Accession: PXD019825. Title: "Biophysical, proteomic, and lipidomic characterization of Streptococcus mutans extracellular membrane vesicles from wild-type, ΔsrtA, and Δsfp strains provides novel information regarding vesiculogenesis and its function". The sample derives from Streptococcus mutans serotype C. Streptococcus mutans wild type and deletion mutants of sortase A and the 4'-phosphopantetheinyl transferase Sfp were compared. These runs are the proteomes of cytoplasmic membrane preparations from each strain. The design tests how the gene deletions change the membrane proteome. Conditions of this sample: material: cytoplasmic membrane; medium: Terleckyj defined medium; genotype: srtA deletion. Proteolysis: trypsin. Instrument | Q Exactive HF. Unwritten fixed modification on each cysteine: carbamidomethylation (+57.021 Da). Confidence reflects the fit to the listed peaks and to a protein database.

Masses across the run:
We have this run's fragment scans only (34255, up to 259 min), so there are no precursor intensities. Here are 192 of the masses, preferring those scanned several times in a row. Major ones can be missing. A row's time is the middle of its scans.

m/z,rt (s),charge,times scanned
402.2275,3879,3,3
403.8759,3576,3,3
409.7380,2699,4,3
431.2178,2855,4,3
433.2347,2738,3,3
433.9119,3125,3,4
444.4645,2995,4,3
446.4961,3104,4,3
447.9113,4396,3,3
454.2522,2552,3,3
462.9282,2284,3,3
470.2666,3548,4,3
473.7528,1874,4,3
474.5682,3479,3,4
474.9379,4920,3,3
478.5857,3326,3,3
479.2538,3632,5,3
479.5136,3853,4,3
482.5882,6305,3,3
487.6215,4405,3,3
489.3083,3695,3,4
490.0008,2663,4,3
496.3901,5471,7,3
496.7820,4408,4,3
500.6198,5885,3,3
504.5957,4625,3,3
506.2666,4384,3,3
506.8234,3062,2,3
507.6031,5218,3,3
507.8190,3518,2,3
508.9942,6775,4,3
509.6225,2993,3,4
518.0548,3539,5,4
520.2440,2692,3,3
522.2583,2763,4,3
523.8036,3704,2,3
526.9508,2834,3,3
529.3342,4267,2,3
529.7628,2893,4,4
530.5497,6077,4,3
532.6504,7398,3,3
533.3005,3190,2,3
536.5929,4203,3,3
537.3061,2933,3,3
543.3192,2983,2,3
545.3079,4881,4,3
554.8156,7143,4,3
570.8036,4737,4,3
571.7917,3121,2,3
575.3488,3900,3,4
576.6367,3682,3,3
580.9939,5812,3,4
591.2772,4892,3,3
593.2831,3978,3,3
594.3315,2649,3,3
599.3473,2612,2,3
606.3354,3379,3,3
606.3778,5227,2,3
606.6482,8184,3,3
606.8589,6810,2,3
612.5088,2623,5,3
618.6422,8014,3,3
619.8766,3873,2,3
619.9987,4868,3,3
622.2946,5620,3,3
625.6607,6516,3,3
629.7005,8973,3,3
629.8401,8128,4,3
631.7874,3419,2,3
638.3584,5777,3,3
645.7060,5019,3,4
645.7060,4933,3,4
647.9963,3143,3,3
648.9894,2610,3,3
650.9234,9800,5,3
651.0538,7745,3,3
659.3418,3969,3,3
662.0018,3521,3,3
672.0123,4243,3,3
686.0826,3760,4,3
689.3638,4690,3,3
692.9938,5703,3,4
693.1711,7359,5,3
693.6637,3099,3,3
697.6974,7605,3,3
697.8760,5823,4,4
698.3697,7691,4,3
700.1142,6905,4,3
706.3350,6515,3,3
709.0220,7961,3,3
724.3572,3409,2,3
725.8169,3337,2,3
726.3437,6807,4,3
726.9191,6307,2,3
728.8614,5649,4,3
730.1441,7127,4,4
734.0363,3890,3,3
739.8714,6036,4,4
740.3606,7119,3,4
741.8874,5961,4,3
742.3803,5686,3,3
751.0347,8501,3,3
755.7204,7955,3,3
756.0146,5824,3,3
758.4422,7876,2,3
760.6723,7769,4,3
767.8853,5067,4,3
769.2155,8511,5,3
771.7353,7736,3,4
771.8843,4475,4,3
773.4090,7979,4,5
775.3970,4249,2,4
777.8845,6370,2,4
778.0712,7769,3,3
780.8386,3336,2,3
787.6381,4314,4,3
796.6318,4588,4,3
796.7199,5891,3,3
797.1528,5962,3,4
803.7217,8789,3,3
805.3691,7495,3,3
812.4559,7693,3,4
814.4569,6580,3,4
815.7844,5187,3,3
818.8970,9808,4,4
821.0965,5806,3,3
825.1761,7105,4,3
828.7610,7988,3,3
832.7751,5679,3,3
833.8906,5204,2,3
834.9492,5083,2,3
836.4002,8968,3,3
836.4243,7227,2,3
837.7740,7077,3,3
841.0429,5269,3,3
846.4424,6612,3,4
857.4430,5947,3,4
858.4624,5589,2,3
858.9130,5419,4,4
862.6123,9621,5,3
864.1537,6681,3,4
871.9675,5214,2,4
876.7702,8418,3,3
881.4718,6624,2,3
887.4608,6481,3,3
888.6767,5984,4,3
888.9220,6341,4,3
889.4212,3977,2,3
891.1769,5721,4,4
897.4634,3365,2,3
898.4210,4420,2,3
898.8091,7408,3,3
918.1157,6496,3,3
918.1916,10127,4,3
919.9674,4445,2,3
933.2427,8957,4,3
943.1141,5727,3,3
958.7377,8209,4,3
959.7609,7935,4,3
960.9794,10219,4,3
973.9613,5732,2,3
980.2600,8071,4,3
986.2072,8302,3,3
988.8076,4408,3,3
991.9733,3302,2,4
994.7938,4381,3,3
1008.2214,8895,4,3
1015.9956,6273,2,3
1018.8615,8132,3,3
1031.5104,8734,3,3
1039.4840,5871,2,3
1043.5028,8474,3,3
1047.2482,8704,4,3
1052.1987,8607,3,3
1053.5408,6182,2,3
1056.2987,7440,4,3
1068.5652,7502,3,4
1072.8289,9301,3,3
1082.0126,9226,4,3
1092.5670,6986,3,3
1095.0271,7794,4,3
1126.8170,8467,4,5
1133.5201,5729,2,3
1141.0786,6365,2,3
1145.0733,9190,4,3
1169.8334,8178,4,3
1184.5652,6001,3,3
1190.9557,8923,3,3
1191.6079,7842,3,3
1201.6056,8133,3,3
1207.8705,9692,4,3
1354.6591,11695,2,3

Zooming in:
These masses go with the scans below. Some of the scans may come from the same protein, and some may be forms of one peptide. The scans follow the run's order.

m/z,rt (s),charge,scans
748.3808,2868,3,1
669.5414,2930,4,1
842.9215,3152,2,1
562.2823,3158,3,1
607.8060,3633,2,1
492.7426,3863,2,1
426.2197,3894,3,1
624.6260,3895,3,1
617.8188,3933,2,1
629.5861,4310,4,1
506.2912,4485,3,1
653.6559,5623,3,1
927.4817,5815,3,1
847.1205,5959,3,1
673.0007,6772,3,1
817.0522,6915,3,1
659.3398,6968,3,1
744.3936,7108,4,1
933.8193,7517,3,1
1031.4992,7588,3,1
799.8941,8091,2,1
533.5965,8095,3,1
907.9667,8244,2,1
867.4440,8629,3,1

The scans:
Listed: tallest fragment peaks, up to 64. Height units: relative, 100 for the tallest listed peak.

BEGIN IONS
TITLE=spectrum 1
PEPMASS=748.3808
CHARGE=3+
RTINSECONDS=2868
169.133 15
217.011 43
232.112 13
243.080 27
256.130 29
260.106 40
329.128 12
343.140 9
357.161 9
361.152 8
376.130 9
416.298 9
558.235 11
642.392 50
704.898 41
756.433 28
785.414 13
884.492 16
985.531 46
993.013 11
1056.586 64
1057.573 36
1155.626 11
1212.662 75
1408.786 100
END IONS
Marked peaks:
416.298	y3
642.392	y5
756.433	y6
884.492	y7
985.531	y8
1056.586	y9
1212.662	y11
1408.786	y13
704.898	y13++
260.106	b2
329.128	b3-H2O
232.112	a2
343.140	int CSL-H2O
361.152	int CSL
376.130	int NTC
Match: VCSLNTCPVGVATQNPELRK
How sure: near certain, 99%

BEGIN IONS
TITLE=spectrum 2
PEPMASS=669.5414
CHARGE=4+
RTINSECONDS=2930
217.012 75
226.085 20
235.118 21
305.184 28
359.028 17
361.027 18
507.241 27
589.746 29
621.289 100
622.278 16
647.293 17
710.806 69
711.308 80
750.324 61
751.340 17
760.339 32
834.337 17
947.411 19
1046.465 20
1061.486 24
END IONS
Marked peaks:
305.184	y3
507.241	y5
621.289	y6
750.324	y7
589.746	b10++
710.806	b12++
760.339	b13++
751.340	b13-H2O++
711.308	b12++ isotope
Match: GAENWMHSHQIEVYNEENSDSAK
How sure: very likely, 90%

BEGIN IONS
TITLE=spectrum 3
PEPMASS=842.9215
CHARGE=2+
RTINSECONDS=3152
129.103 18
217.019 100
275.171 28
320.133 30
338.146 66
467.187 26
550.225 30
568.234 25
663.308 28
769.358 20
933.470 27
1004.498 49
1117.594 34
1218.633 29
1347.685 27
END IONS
Marked peaks:
275.171	y3
933.470	y9
1004.498	y10
1117.594	y11
1218.633	y12
1347.685	y13
338.146	b3
467.187	b4
568.234	b5
129.103	y1-H2O
320.133	b3-H2O
550.225	b5-H2O
663.308	b6-H2O
Match: EAHETIAQAMNTIGAK
How sure: very likely, 90%

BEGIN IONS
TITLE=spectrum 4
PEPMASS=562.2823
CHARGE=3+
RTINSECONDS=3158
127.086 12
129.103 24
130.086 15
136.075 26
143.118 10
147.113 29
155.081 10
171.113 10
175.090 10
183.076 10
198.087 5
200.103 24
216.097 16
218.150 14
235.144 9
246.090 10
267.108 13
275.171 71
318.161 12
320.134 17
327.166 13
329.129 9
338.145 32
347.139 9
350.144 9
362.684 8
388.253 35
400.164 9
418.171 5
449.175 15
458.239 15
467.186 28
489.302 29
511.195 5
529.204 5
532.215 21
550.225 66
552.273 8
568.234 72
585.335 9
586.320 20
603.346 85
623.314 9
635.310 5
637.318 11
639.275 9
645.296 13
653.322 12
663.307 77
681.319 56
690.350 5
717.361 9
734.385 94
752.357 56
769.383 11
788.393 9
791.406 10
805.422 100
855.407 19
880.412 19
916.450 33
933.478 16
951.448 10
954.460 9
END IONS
The same neutral mass as scan 3, at another charge and at about the same time. Recurring here: that scan's b3, b4, b5, y3 and y9.
Marked peaks:
147.113	y1
218.150	y2
275.171	y3
388.253	y4
489.302	y5
603.346	y6
734.385	y7
805.422	y8
933.478	y9
338.145	b3
467.186	b4
568.234	b5
681.319	b6
752.357	b7
880.412	b8
951.448	b9
129.103	y1-H2O
130.086	y1-NH3
585.335	y6-H2O
586.320	y6-NH3
717.361	y7-NH3
788.393	y8-NH3
916.450	y9-NH3
458.239	y9-H2O++
769.383	y15-H2O++
183.076	b2-H2O
320.134	b3-H2O
449.175	b4-H2O
550.225	b5-H2O
663.307	b6-H2O
653.322	a6
143.118	int IG-CO
171.113	int IG
198.087	int NT-H2O
200.103	int AQ
216.097	int NT
246.090	int MN
267.108	int HE
329.129	int MNT-H2O
347.139	int MNT
418.171	int AMNT
Match: EAHETIAQAMNTIGAK
How sure: near certain, 99%

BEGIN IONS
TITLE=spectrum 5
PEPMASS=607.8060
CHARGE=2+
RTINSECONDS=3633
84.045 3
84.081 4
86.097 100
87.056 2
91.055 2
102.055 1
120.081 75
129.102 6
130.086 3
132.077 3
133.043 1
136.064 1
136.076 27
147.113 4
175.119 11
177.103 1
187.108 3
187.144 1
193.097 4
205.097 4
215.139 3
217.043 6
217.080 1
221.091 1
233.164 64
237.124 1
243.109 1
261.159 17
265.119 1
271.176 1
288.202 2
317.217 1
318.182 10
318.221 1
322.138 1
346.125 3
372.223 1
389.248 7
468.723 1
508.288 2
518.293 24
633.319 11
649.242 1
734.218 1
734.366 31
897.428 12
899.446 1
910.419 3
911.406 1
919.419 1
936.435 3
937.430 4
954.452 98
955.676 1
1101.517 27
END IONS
Marked peaks:
175.119	y1
288.202	y2
389.248	y3
518.293	y4
633.319	y5
734.366	y6
897.428	y7
954.452	y8
1101.517	y9
261.159	b2
318.182	b3
271.176	y2-NH3
372.223	y3-NH3
936.435	y8-H2O
937.430	y8-NH3
468.723	y8-H2O++
233.164	a2
177.103	int FG-CO
187.144	int TI-CO
193.097	int GY-CO
205.097	int FG
215.139	int TI
217.080	int TD
221.091	int GY
237.124	int YT-CO
265.119	int YT
322.138	int GYT
346.125	int TDE
84.045	imm(E-H2O)
86.097	imm(L/I)
102.055	imm(E)
120.081	imm(F)
136.076	imm(Y)
Match: IFGYTDETIR
How sure: near certain, 99%

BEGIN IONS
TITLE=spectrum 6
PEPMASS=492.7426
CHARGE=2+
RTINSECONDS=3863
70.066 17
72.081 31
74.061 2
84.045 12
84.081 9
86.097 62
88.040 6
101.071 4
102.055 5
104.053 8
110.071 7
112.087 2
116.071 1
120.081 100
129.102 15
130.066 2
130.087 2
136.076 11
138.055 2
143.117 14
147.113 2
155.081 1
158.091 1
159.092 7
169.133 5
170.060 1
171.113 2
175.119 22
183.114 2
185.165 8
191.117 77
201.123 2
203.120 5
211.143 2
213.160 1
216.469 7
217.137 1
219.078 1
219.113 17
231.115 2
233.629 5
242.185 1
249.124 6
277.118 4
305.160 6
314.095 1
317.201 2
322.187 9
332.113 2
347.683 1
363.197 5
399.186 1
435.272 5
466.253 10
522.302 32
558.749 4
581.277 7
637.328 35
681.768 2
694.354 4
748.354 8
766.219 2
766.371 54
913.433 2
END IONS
Marked peaks:
175.119	y1
322.187	y2
435.272	y3
522.302	y4
637.328	y5
766.371	y6
913.433	y7
219.113	b2
158.091	y1-NH3
305.160	y2-NH3
191.117	a2
183.114	int SL-H2O
201.123	int SL
249.124	int FE-CO
277.118	int FE
84.045	imm(E-H2O)
86.097	imm(L/I)
88.040	imm(D)
102.055	imm(E)
112.087	imm(R-NH3)
120.081	imm(F)
Match: AFEDSLFR
How sure: near certain, 99%

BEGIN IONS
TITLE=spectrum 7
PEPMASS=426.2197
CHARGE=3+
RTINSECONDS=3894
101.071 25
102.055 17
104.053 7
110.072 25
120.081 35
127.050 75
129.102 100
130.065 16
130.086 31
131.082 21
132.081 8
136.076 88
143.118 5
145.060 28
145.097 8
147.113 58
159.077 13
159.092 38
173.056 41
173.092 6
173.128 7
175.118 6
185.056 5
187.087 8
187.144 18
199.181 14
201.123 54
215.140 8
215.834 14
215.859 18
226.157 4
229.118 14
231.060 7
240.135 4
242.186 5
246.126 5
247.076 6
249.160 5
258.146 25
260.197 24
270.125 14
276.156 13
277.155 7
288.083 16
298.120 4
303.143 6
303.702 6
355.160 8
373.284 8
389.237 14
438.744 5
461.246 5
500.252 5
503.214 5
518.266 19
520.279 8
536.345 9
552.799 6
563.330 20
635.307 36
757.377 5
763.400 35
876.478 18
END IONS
Marked peaks:
147.113	y1
276.156	y2
389.237	y3
520.279	y4
635.307	y5
763.400	y6
876.478	y7
438.744	y7++
552.799	y9++
173.056	b2
288.083	b3
757.377	b7
129.102	y1-H2O
130.086	y1-NH3
258.146	y2-H2O
145.060	a2
102.055	imm(E)
104.053	imm(M)
Match: GDDILKDMIEK
How sure: near certain, 99%

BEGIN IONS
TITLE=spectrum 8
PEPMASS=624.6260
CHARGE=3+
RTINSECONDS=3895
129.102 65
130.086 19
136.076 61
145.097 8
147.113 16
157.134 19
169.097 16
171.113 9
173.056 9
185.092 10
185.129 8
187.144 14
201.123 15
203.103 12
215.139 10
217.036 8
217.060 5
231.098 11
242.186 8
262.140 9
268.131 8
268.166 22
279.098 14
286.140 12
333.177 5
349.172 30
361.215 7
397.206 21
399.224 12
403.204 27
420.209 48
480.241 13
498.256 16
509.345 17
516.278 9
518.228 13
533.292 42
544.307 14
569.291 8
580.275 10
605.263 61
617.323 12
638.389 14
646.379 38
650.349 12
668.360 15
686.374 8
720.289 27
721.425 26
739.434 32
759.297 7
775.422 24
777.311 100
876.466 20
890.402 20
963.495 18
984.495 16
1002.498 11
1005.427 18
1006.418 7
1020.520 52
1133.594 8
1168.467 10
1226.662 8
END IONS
Marked peaks:
403.204	y3
518.228	y4
605.263	y5
720.289	y6
777.311	y7
890.402	y8
1005.427	y9
203.103	b2
759.297	y7-H2O
185.092	b2-H2O
286.140	b3-H2O
399.224	b4-H2O
686.374	b7-H2O
136.076	imm(Y)
Match: TTTLSTVYDLGDSDNNR
How sure: near certain, 99%
Likely interfering peptide: KLPAVETLGSTEIIASDK (3+, m/z 624.68): y1 147.113, b2 242.186, y2 262.140, y3 349.172, y4 420.209, b5 509.345, y5 533.292, b6 638.389, y6 646.379, b7 739.434, y7 775.422, y8 876.466, y9 963.495, y10 1020.520, b12 1226.662

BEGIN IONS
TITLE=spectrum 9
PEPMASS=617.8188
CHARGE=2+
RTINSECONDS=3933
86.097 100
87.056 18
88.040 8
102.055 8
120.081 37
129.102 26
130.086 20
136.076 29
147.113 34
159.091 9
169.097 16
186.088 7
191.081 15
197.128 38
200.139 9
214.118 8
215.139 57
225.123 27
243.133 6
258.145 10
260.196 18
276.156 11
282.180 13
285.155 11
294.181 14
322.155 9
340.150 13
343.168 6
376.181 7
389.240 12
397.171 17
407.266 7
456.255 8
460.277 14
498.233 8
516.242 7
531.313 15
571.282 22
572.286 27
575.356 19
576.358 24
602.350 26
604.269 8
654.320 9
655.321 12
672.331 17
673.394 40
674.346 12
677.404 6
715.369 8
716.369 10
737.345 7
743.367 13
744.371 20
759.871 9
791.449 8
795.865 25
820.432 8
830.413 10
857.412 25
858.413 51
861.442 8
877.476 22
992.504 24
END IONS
Marked peaks:
147.113	y1
276.156	y2
389.240	y3
460.277	y4
531.313	y5
602.350	y6
673.394	y7
877.476	y9
992.504	y10
243.133	b2
129.102	y1-H2O
130.086	y1-NH3
258.145	y2-H2O
225.123	b2-H2O
340.150	b3-H2O
397.171	b4-H2O
102.055	a1
215.139	a2
214.118	int AAA
285.155	int AAAA
86.097	imm(L/I)
88.040	imm(D)
120.081	imm(F)
Match: ELDGFAAAAIEK
How sure: near certain, 99%
Likely interfering peptide: RGELDTANISNTPALFK (3+, m/z 616.33): y2 294.181, y3 407.266, b4 456.255, b5 571.282, y5 575.356, b6 672.331, b7 743.367, b8 857.412

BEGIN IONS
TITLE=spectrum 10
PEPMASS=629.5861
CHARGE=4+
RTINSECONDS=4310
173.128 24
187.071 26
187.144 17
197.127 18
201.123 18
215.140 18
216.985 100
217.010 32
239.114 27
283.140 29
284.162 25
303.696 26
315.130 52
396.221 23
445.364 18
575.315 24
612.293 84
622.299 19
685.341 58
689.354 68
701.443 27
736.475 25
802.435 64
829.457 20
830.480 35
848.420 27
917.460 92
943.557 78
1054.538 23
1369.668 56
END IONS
Marked peaks:
575.315	y5
689.354	y6
802.435	y7
917.460	y8
1054.538	y9
1369.668	y12
685.341	y12++
736.475	b7
283.140	int PNA
396.221	int PNAL
Match: KPNALVLHCLPAFHDLNTEIGR
How sure: very likely, 90%

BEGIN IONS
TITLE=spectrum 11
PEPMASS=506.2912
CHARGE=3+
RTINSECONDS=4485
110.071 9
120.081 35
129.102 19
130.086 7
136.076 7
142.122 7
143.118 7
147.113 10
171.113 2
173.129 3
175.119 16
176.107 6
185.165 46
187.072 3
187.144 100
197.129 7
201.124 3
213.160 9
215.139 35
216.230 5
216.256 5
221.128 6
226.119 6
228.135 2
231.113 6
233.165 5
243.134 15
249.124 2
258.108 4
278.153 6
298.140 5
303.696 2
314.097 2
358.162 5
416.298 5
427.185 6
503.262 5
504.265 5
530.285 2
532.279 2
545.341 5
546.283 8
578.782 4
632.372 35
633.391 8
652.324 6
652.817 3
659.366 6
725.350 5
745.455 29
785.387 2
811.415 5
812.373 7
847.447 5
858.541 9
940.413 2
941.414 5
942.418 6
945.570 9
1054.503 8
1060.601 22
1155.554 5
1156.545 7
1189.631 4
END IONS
Marked peaks:
175.119	y1
416.298	y3
545.341	y4
632.372	y5
745.455	y6
858.541	y7
945.570	y8
1060.601	y9
1189.631	y10
215.139	b2
197.129	b2-H2O
187.144	a2
173.129	int SL-CO
201.124	int SL
243.134	int LE
358.162	int LED
Match: TILEDSLISEIKR
How sure: near certain, 99%

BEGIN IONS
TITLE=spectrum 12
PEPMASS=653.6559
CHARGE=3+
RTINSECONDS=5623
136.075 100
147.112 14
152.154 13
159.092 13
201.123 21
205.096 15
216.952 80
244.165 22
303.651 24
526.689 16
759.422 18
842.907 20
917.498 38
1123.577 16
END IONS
Marked peaks:
147.112	y1
759.422	y6
917.498	y8
205.096	b2
136.075	imm(Y)
Match: FGVNAEYLM(+15.99)SAEELQIK selected as M+1
How sure: likely, 80%
Competing matches: FGVN(+0.98)AEYLM(+15.99)SAEELQIK, long shot, 10%
Either deamidation, or the instrument picked a heavier isotope.

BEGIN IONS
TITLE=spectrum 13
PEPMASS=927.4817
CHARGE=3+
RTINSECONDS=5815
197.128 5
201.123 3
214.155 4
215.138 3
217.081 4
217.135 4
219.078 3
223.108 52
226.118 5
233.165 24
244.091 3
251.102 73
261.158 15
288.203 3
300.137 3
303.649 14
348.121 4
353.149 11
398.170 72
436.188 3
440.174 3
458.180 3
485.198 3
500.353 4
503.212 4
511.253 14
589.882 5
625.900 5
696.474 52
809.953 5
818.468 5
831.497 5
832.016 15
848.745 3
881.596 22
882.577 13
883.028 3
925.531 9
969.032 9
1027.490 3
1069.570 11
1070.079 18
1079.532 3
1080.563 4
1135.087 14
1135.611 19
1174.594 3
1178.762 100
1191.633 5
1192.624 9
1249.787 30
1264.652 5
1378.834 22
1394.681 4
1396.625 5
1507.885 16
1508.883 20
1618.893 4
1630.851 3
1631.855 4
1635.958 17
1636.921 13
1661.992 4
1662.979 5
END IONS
Marked peaks:
288.203	y2
500.353	y4
696.474	y6
881.596	y8
1178.762	y11
589.882	y11++
1249.787	y12
1378.834	y13
1507.885	y14
1635.958	y15
818.468	y15++
1069.570	y21++
1135.087	y22++
1191.633	y23++
251.102	b2
398.170	b3
511.253	b4
1618.893	y15-NH3
809.953	y15-NH3++
223.108	a2
197.128	int PV
201.123	int SL
219.078	int MS
233.165	int FI-CO
261.158	int FI
1070.079	y21++ isotope
1508.883	y14 isotope
Match: SYFIMSDSGGVQEEAPSLGKPVLVLR selected as M+1
How sure: near certain, 99%

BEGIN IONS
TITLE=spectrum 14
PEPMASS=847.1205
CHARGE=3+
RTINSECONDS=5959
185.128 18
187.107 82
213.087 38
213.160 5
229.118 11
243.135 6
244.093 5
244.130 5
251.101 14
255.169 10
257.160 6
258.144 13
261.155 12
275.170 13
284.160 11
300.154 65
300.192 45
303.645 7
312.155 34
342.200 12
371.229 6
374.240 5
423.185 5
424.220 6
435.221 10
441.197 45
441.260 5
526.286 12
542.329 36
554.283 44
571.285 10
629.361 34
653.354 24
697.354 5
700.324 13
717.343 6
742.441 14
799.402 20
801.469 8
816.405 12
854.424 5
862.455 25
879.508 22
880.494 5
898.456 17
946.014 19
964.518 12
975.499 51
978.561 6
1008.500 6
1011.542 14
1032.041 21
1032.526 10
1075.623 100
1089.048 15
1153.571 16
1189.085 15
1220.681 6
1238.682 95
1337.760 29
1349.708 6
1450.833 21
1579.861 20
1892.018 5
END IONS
Marked peaks:
275.170	y2
374.240	y3
542.329	y5
629.361	y6
742.441	y7
879.508	y8
978.561	y9
1075.623	y10
1238.682	y11
1337.760	y12
1450.833	y13
1579.861	y14
946.014	y17++
187.107	b2
300.192	b3
371.229	b4
257.160	y2-H2O
258.144	y2-NH3
1220.681	y11-H2O
185.128	int LA
213.087	int PD
213.160	int VL
229.118	int VE
243.135	int EL
300.154	int LAD
312.155	int PDV
342.200	int VEL
441.197	int PDVE
554.283	int PDVEL
Match: SVLADYPDVELVYPVHLSPAVQK
How sure: near certain, 99%

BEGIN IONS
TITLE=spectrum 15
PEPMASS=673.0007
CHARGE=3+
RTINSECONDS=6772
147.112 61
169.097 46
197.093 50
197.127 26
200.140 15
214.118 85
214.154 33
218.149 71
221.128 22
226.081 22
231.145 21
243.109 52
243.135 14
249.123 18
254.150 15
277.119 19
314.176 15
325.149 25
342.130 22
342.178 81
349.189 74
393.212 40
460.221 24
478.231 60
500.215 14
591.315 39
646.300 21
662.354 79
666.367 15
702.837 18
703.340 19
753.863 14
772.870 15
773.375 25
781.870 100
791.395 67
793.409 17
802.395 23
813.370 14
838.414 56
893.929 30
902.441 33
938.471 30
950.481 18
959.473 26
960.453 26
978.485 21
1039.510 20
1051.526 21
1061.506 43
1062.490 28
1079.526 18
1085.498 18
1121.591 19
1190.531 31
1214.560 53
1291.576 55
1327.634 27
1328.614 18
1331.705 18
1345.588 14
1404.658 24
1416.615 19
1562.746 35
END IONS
Marked peaks: nothing assigned
Match: not identified

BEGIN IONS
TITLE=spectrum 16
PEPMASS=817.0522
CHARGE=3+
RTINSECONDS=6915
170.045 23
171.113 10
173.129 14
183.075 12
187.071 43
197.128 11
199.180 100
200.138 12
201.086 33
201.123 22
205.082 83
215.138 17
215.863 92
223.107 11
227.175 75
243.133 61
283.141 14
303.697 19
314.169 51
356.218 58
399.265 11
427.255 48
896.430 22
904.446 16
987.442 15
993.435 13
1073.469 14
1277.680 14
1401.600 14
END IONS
Marked peaks:
205.082	y2
993.435	y9
227.175	b2
356.218	b3
427.255	b4
187.071	y2-H2O
199.180	a2
173.129	int IS-CO
183.075	int EA-H2O
201.086	int EA
201.123	int IS
215.138	int LE-CO
243.133	int LE
314.169	int LEA
Match: ILEAISYYFNNGARPDDFGTGE
How sure: toss-up, 60%

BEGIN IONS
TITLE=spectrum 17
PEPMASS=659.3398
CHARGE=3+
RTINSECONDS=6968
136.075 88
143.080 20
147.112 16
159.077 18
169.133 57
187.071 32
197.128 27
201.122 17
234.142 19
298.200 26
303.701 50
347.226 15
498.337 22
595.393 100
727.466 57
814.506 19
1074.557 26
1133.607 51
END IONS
Marked peaks:
147.112	y1
234.142	y2
347.226	y3
727.466	y7
814.506	y8
1133.607	y11
187.071	b2
159.077	a2
Match: GEEPVISMGFDSPLAVLSK
How sure: very likely, 90%

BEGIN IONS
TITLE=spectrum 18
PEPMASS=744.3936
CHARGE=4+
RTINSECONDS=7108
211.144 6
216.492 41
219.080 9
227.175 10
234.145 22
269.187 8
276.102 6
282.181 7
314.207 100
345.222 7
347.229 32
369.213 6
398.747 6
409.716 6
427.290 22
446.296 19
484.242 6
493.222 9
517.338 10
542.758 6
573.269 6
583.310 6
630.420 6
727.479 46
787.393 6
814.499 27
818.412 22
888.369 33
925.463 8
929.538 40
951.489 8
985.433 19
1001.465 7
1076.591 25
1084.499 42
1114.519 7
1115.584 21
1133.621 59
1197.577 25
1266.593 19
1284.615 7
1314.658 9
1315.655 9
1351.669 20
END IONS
Compared with scan 17, this peptide measures about 998.55 Da heavier. Recurring here: that scan's y2, y3, y7, y8 and y11.
Marked peaks:
234.145	y2
347.229	y3
446.296	y4
517.338	y5
630.420	y6
727.479	y7
814.499	y8
929.538	y9
1076.591	y10
1133.621	y11
1351.669	y13
314.207	b3
427.290	b4
1314.658	b12
398.747	y8-H2O++
951.489	y18-NH3++
211.144	int LP
219.080	int MS
227.175	int IL
276.102	int SMG
282.181	int PLA
369.213	int SPLA
573.269	int PMSEK
1315.655	b12 isotope
Match: TVILPMSEKGEEPVISMGFDSPLAVLSK
How sure: near certain, 99%

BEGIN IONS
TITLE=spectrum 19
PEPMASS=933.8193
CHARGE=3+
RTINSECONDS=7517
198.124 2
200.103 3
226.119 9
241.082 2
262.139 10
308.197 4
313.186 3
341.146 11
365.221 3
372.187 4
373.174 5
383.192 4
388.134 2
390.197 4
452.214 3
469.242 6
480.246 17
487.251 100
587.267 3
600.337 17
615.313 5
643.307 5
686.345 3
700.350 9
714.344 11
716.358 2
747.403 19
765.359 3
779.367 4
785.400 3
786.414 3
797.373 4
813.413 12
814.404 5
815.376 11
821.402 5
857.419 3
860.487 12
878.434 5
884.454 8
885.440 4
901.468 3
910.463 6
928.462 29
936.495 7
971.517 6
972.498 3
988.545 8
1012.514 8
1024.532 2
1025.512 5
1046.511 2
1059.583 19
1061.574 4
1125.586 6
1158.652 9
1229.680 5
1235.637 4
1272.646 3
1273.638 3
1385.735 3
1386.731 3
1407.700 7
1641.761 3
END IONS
Marked peaks:
262.139	y2
390.197	y3
487.251	y4
600.337	y5
747.403	y6
860.487	y7
988.545	y8
1059.583	y9
1158.652	y10
1229.680	y11
936.495	y17++
587.267	b5
700.350	b6
815.376	b7
928.462	b8
1025.512	b9
1407.700	b13
821.402	b15++
372.187	y3-H2O
373.174	y3-NH3
469.242	y4-H2O
971.517	y8-NH3
797.373	b7-H2O
198.124	int PQ-CO
200.103	int AQ
226.119	int PQ
308.197	int LPP
313.186	int AQL
341.146	int PQD
365.221	int PPLG
383.192	int PLGD
388.134	int EEE
480.246	int PPLGD
643.307	int PPLGDY
Match: AKEEEIDLPPLGDYAVAQLFLPQDK
How sure: near certain, 99%

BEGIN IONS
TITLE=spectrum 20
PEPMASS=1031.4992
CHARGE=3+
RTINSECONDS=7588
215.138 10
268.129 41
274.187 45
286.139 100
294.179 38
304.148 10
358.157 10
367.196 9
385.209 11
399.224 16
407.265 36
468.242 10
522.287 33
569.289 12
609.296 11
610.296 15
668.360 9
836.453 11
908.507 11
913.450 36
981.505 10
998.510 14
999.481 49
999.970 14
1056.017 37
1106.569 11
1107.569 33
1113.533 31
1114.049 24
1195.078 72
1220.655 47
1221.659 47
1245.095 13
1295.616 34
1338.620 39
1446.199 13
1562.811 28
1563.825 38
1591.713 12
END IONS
Marked peaks:
294.179	y2
407.265	y3
522.287	y4
998.510	y8
913.450	y15++
999.481	y17++
1056.017	y18++
1113.533	y19++
1195.078	y20++
1338.620	y23++
304.148	b3
1221.659	y10-H2O
286.139	b3-H2O
399.224	b4-H2O
215.138	int TL
358.157	int LED
Match: TTTLSTVYDLGDSDNNRLQYALEDLFK
How sure: very likely, 90%

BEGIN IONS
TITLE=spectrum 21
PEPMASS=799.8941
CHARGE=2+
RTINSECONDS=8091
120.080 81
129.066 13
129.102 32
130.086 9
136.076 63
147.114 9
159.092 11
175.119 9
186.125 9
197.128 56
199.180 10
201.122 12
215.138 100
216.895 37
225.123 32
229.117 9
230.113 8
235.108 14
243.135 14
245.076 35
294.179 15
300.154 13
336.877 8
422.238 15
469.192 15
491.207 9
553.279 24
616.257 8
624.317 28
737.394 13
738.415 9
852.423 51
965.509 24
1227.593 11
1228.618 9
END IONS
Marked peaks:
147.114	y1
294.179	y2
422.238	y3
553.279	y4
624.317	y5
737.394	y6
852.423	y7
965.509	y8
1227.593	y10
243.135	b2
129.102	y1-H2O
130.086	y1-NH3
225.123	b2-H2O
469.192	b4-H2O
616.257	b5-H2O
215.138	a2
201.122	int ID-CO
229.117	int ID
245.076	int ED
300.154	int DLA
120.080	imm(F)
Match: EIEDFIDLAMQFK
How sure: near certain, 99%

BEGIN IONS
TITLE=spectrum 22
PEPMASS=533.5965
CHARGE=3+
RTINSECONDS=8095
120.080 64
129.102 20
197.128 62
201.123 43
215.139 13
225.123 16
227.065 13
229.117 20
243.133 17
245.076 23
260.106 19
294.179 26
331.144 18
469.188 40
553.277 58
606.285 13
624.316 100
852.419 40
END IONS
The same neutral mass as scan 21, at another charge and at about the same time. Shared peaks include scan 21's b2, y2, y4, y5 and y7.
Marked peaks:
294.179	y2
553.277	y4
624.316	y5
852.419	y7
243.133	b2
129.102	y1-H2O
225.123	b2-H2O
469.188	b4-H2O
215.139	a2
201.123	int ID-CO
227.065	int ED-H2O
229.117	int ID
245.076	int ED
260.106	int MQ
331.144	int AMQ
120.080	imm(F)
Match: EIEDFIDLAMQFK
How sure: very likely, 90%

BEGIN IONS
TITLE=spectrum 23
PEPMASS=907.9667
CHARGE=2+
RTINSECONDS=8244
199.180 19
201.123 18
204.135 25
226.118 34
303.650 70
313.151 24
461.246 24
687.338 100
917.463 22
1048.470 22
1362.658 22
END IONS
Marked peaks:
204.135	y2
461.246	y4
687.338	y6
917.463	y8
201.123	a2
226.118	int PQ
313.151	int PQS
Match: DIPQSLLMMVPEAWGK
How sure: very likely, 90%

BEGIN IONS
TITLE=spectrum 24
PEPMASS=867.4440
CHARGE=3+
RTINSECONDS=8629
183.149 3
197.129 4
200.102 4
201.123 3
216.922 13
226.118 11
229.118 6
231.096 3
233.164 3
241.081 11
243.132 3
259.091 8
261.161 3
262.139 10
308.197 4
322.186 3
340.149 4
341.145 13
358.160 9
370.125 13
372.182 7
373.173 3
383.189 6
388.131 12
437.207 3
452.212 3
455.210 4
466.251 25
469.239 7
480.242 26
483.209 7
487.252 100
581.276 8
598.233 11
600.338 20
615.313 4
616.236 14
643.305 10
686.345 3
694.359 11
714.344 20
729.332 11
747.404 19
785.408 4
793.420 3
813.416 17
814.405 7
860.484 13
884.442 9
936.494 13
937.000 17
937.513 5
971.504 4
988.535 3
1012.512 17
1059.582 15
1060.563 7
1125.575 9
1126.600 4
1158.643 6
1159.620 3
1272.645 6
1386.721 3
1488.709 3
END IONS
Compared with scan 19, this peptide measures about 199.13 Da lighter. The peaks in common include scan 19's y4, y5, y6, y7, y8, y9, y10 and y17++. Shifted by that mass: that scan's b5 to 388.131 (b3 here), b7 to 616.236 (b5 here), b8 to 729.332 (b6 here).
Marked peaks:
262.139	y2
487.252	y4
600.338	y5
747.404	y6
860.484	y7
988.535	y8
1059.582	y9
1158.643	y10
936.494	y17++
259.091	b2
388.131	b3
616.236	b5
729.332	b6
372.182	y3-H2O
373.173	y3-NH3
469.239	y4-H2O
971.504	y8-NH3
241.081	b2-H2O
370.125	b3-H2O
483.209	b4-H2O
598.233	b5-H2O
231.096	a2
200.102	int AQ
201.123	int ID-CO
226.118	int PQ
229.118	int ID
233.164	int LF-CO
243.132	int EI
261.161	int LF
308.197	int LPP
340.149	int EID-H2O
341.145	int PQD
358.160	int EID
383.189	int PLGD
480.242	int PPLGD
643.305	int PPLGDY
937.000	y17++ isotope
Match: EEEIDLPPLGDYAVAQLFLPQDK
How sure: near certain, 99%

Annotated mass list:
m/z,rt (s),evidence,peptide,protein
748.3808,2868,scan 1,VCSLNTCPVGVATQNPELRK,gltB
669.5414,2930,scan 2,GAENWMHSHQIEVYNEENSDSAK,gltB
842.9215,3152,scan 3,EAHETIAQAMNTIGAK,gltB
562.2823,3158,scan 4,EAHETIAQAMNTIGAK,gltB
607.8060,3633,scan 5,IFGYTDETIR,gltB
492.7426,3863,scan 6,AFEDSLFR,gltB
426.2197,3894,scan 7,GDDILKDMIEK,gltB
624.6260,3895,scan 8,TTTLSTVYDLGDSDNNR,gltB
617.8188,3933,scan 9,ELDGFAAAAIEK,gltB
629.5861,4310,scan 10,KPNALVLHCLPAFHDLNTEIGR,argF
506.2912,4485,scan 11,TILEDSLISEIKR,gltB
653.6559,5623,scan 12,FGVNAEYLM(+15.99)SAEELQIK selected as M+1 (uncertain),gltB
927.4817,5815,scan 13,SYFIMSDSGGVQEEAPSLGKPVLVLR selected as M+1,wecB
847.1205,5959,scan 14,SVLADYPDVELVYPVHLSPAVQK,wecB
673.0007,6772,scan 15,unknown,-
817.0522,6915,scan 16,ILEAISYYFNNGARPDDFGTGE (uncertain),"wecB, if the peptide is right"
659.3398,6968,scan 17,GEEPVISMGFDSPLAVLSK,gltB
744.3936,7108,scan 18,TVILPMSEKGEEPVISMGFDSPLAVLSK,gltB
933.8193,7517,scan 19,AKEEEIDLPPLGDYAVAQLFLPQDK,gltB
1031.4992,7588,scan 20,TTTLSTVYDLGDSDNNRLQYALEDLFK,gltB
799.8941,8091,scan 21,EIEDFIDLAMQFK,argF
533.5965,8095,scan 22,EIEDFIDLAMQFK,argF
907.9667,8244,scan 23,DIPQSLLMMVPEAWGK,gltB
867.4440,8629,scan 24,EEEIDLPPLGDYAVAQLFLPQDK,gltB

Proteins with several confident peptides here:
- Scans 1, 2, 3, 4, 5, 6, 7, 8, 9, 11, 12, 17, 18, 19, 20, 23 and 24: 16 peptides of Glutamate synthase large subunit (gltB, A0AAX1K0V6). These scans cover residues 81-105, 109-121, 166-173, 259-281, 295-310, 453-490, 568-594, 865-880, 914-930, 1106-1125, 1208-1219 and 1414-1424 of its 1505 residues.
- Scans 10, 21 and 22: 2 peptides of Ornithine carbamoyltransferase (argF, Q8DVC9). These scans cover residues 17-29 and 258-279 of its 326 residues.
- Scans 13 and 14: 2 peptides of UDP-N-acetylglucosamine 2-epimerase (non-hydrolyzing) (wecB, A0AAX1K319). These scans cover residues 227-249 and 279-304 of its 382 residues. Scan 16 may belong here too.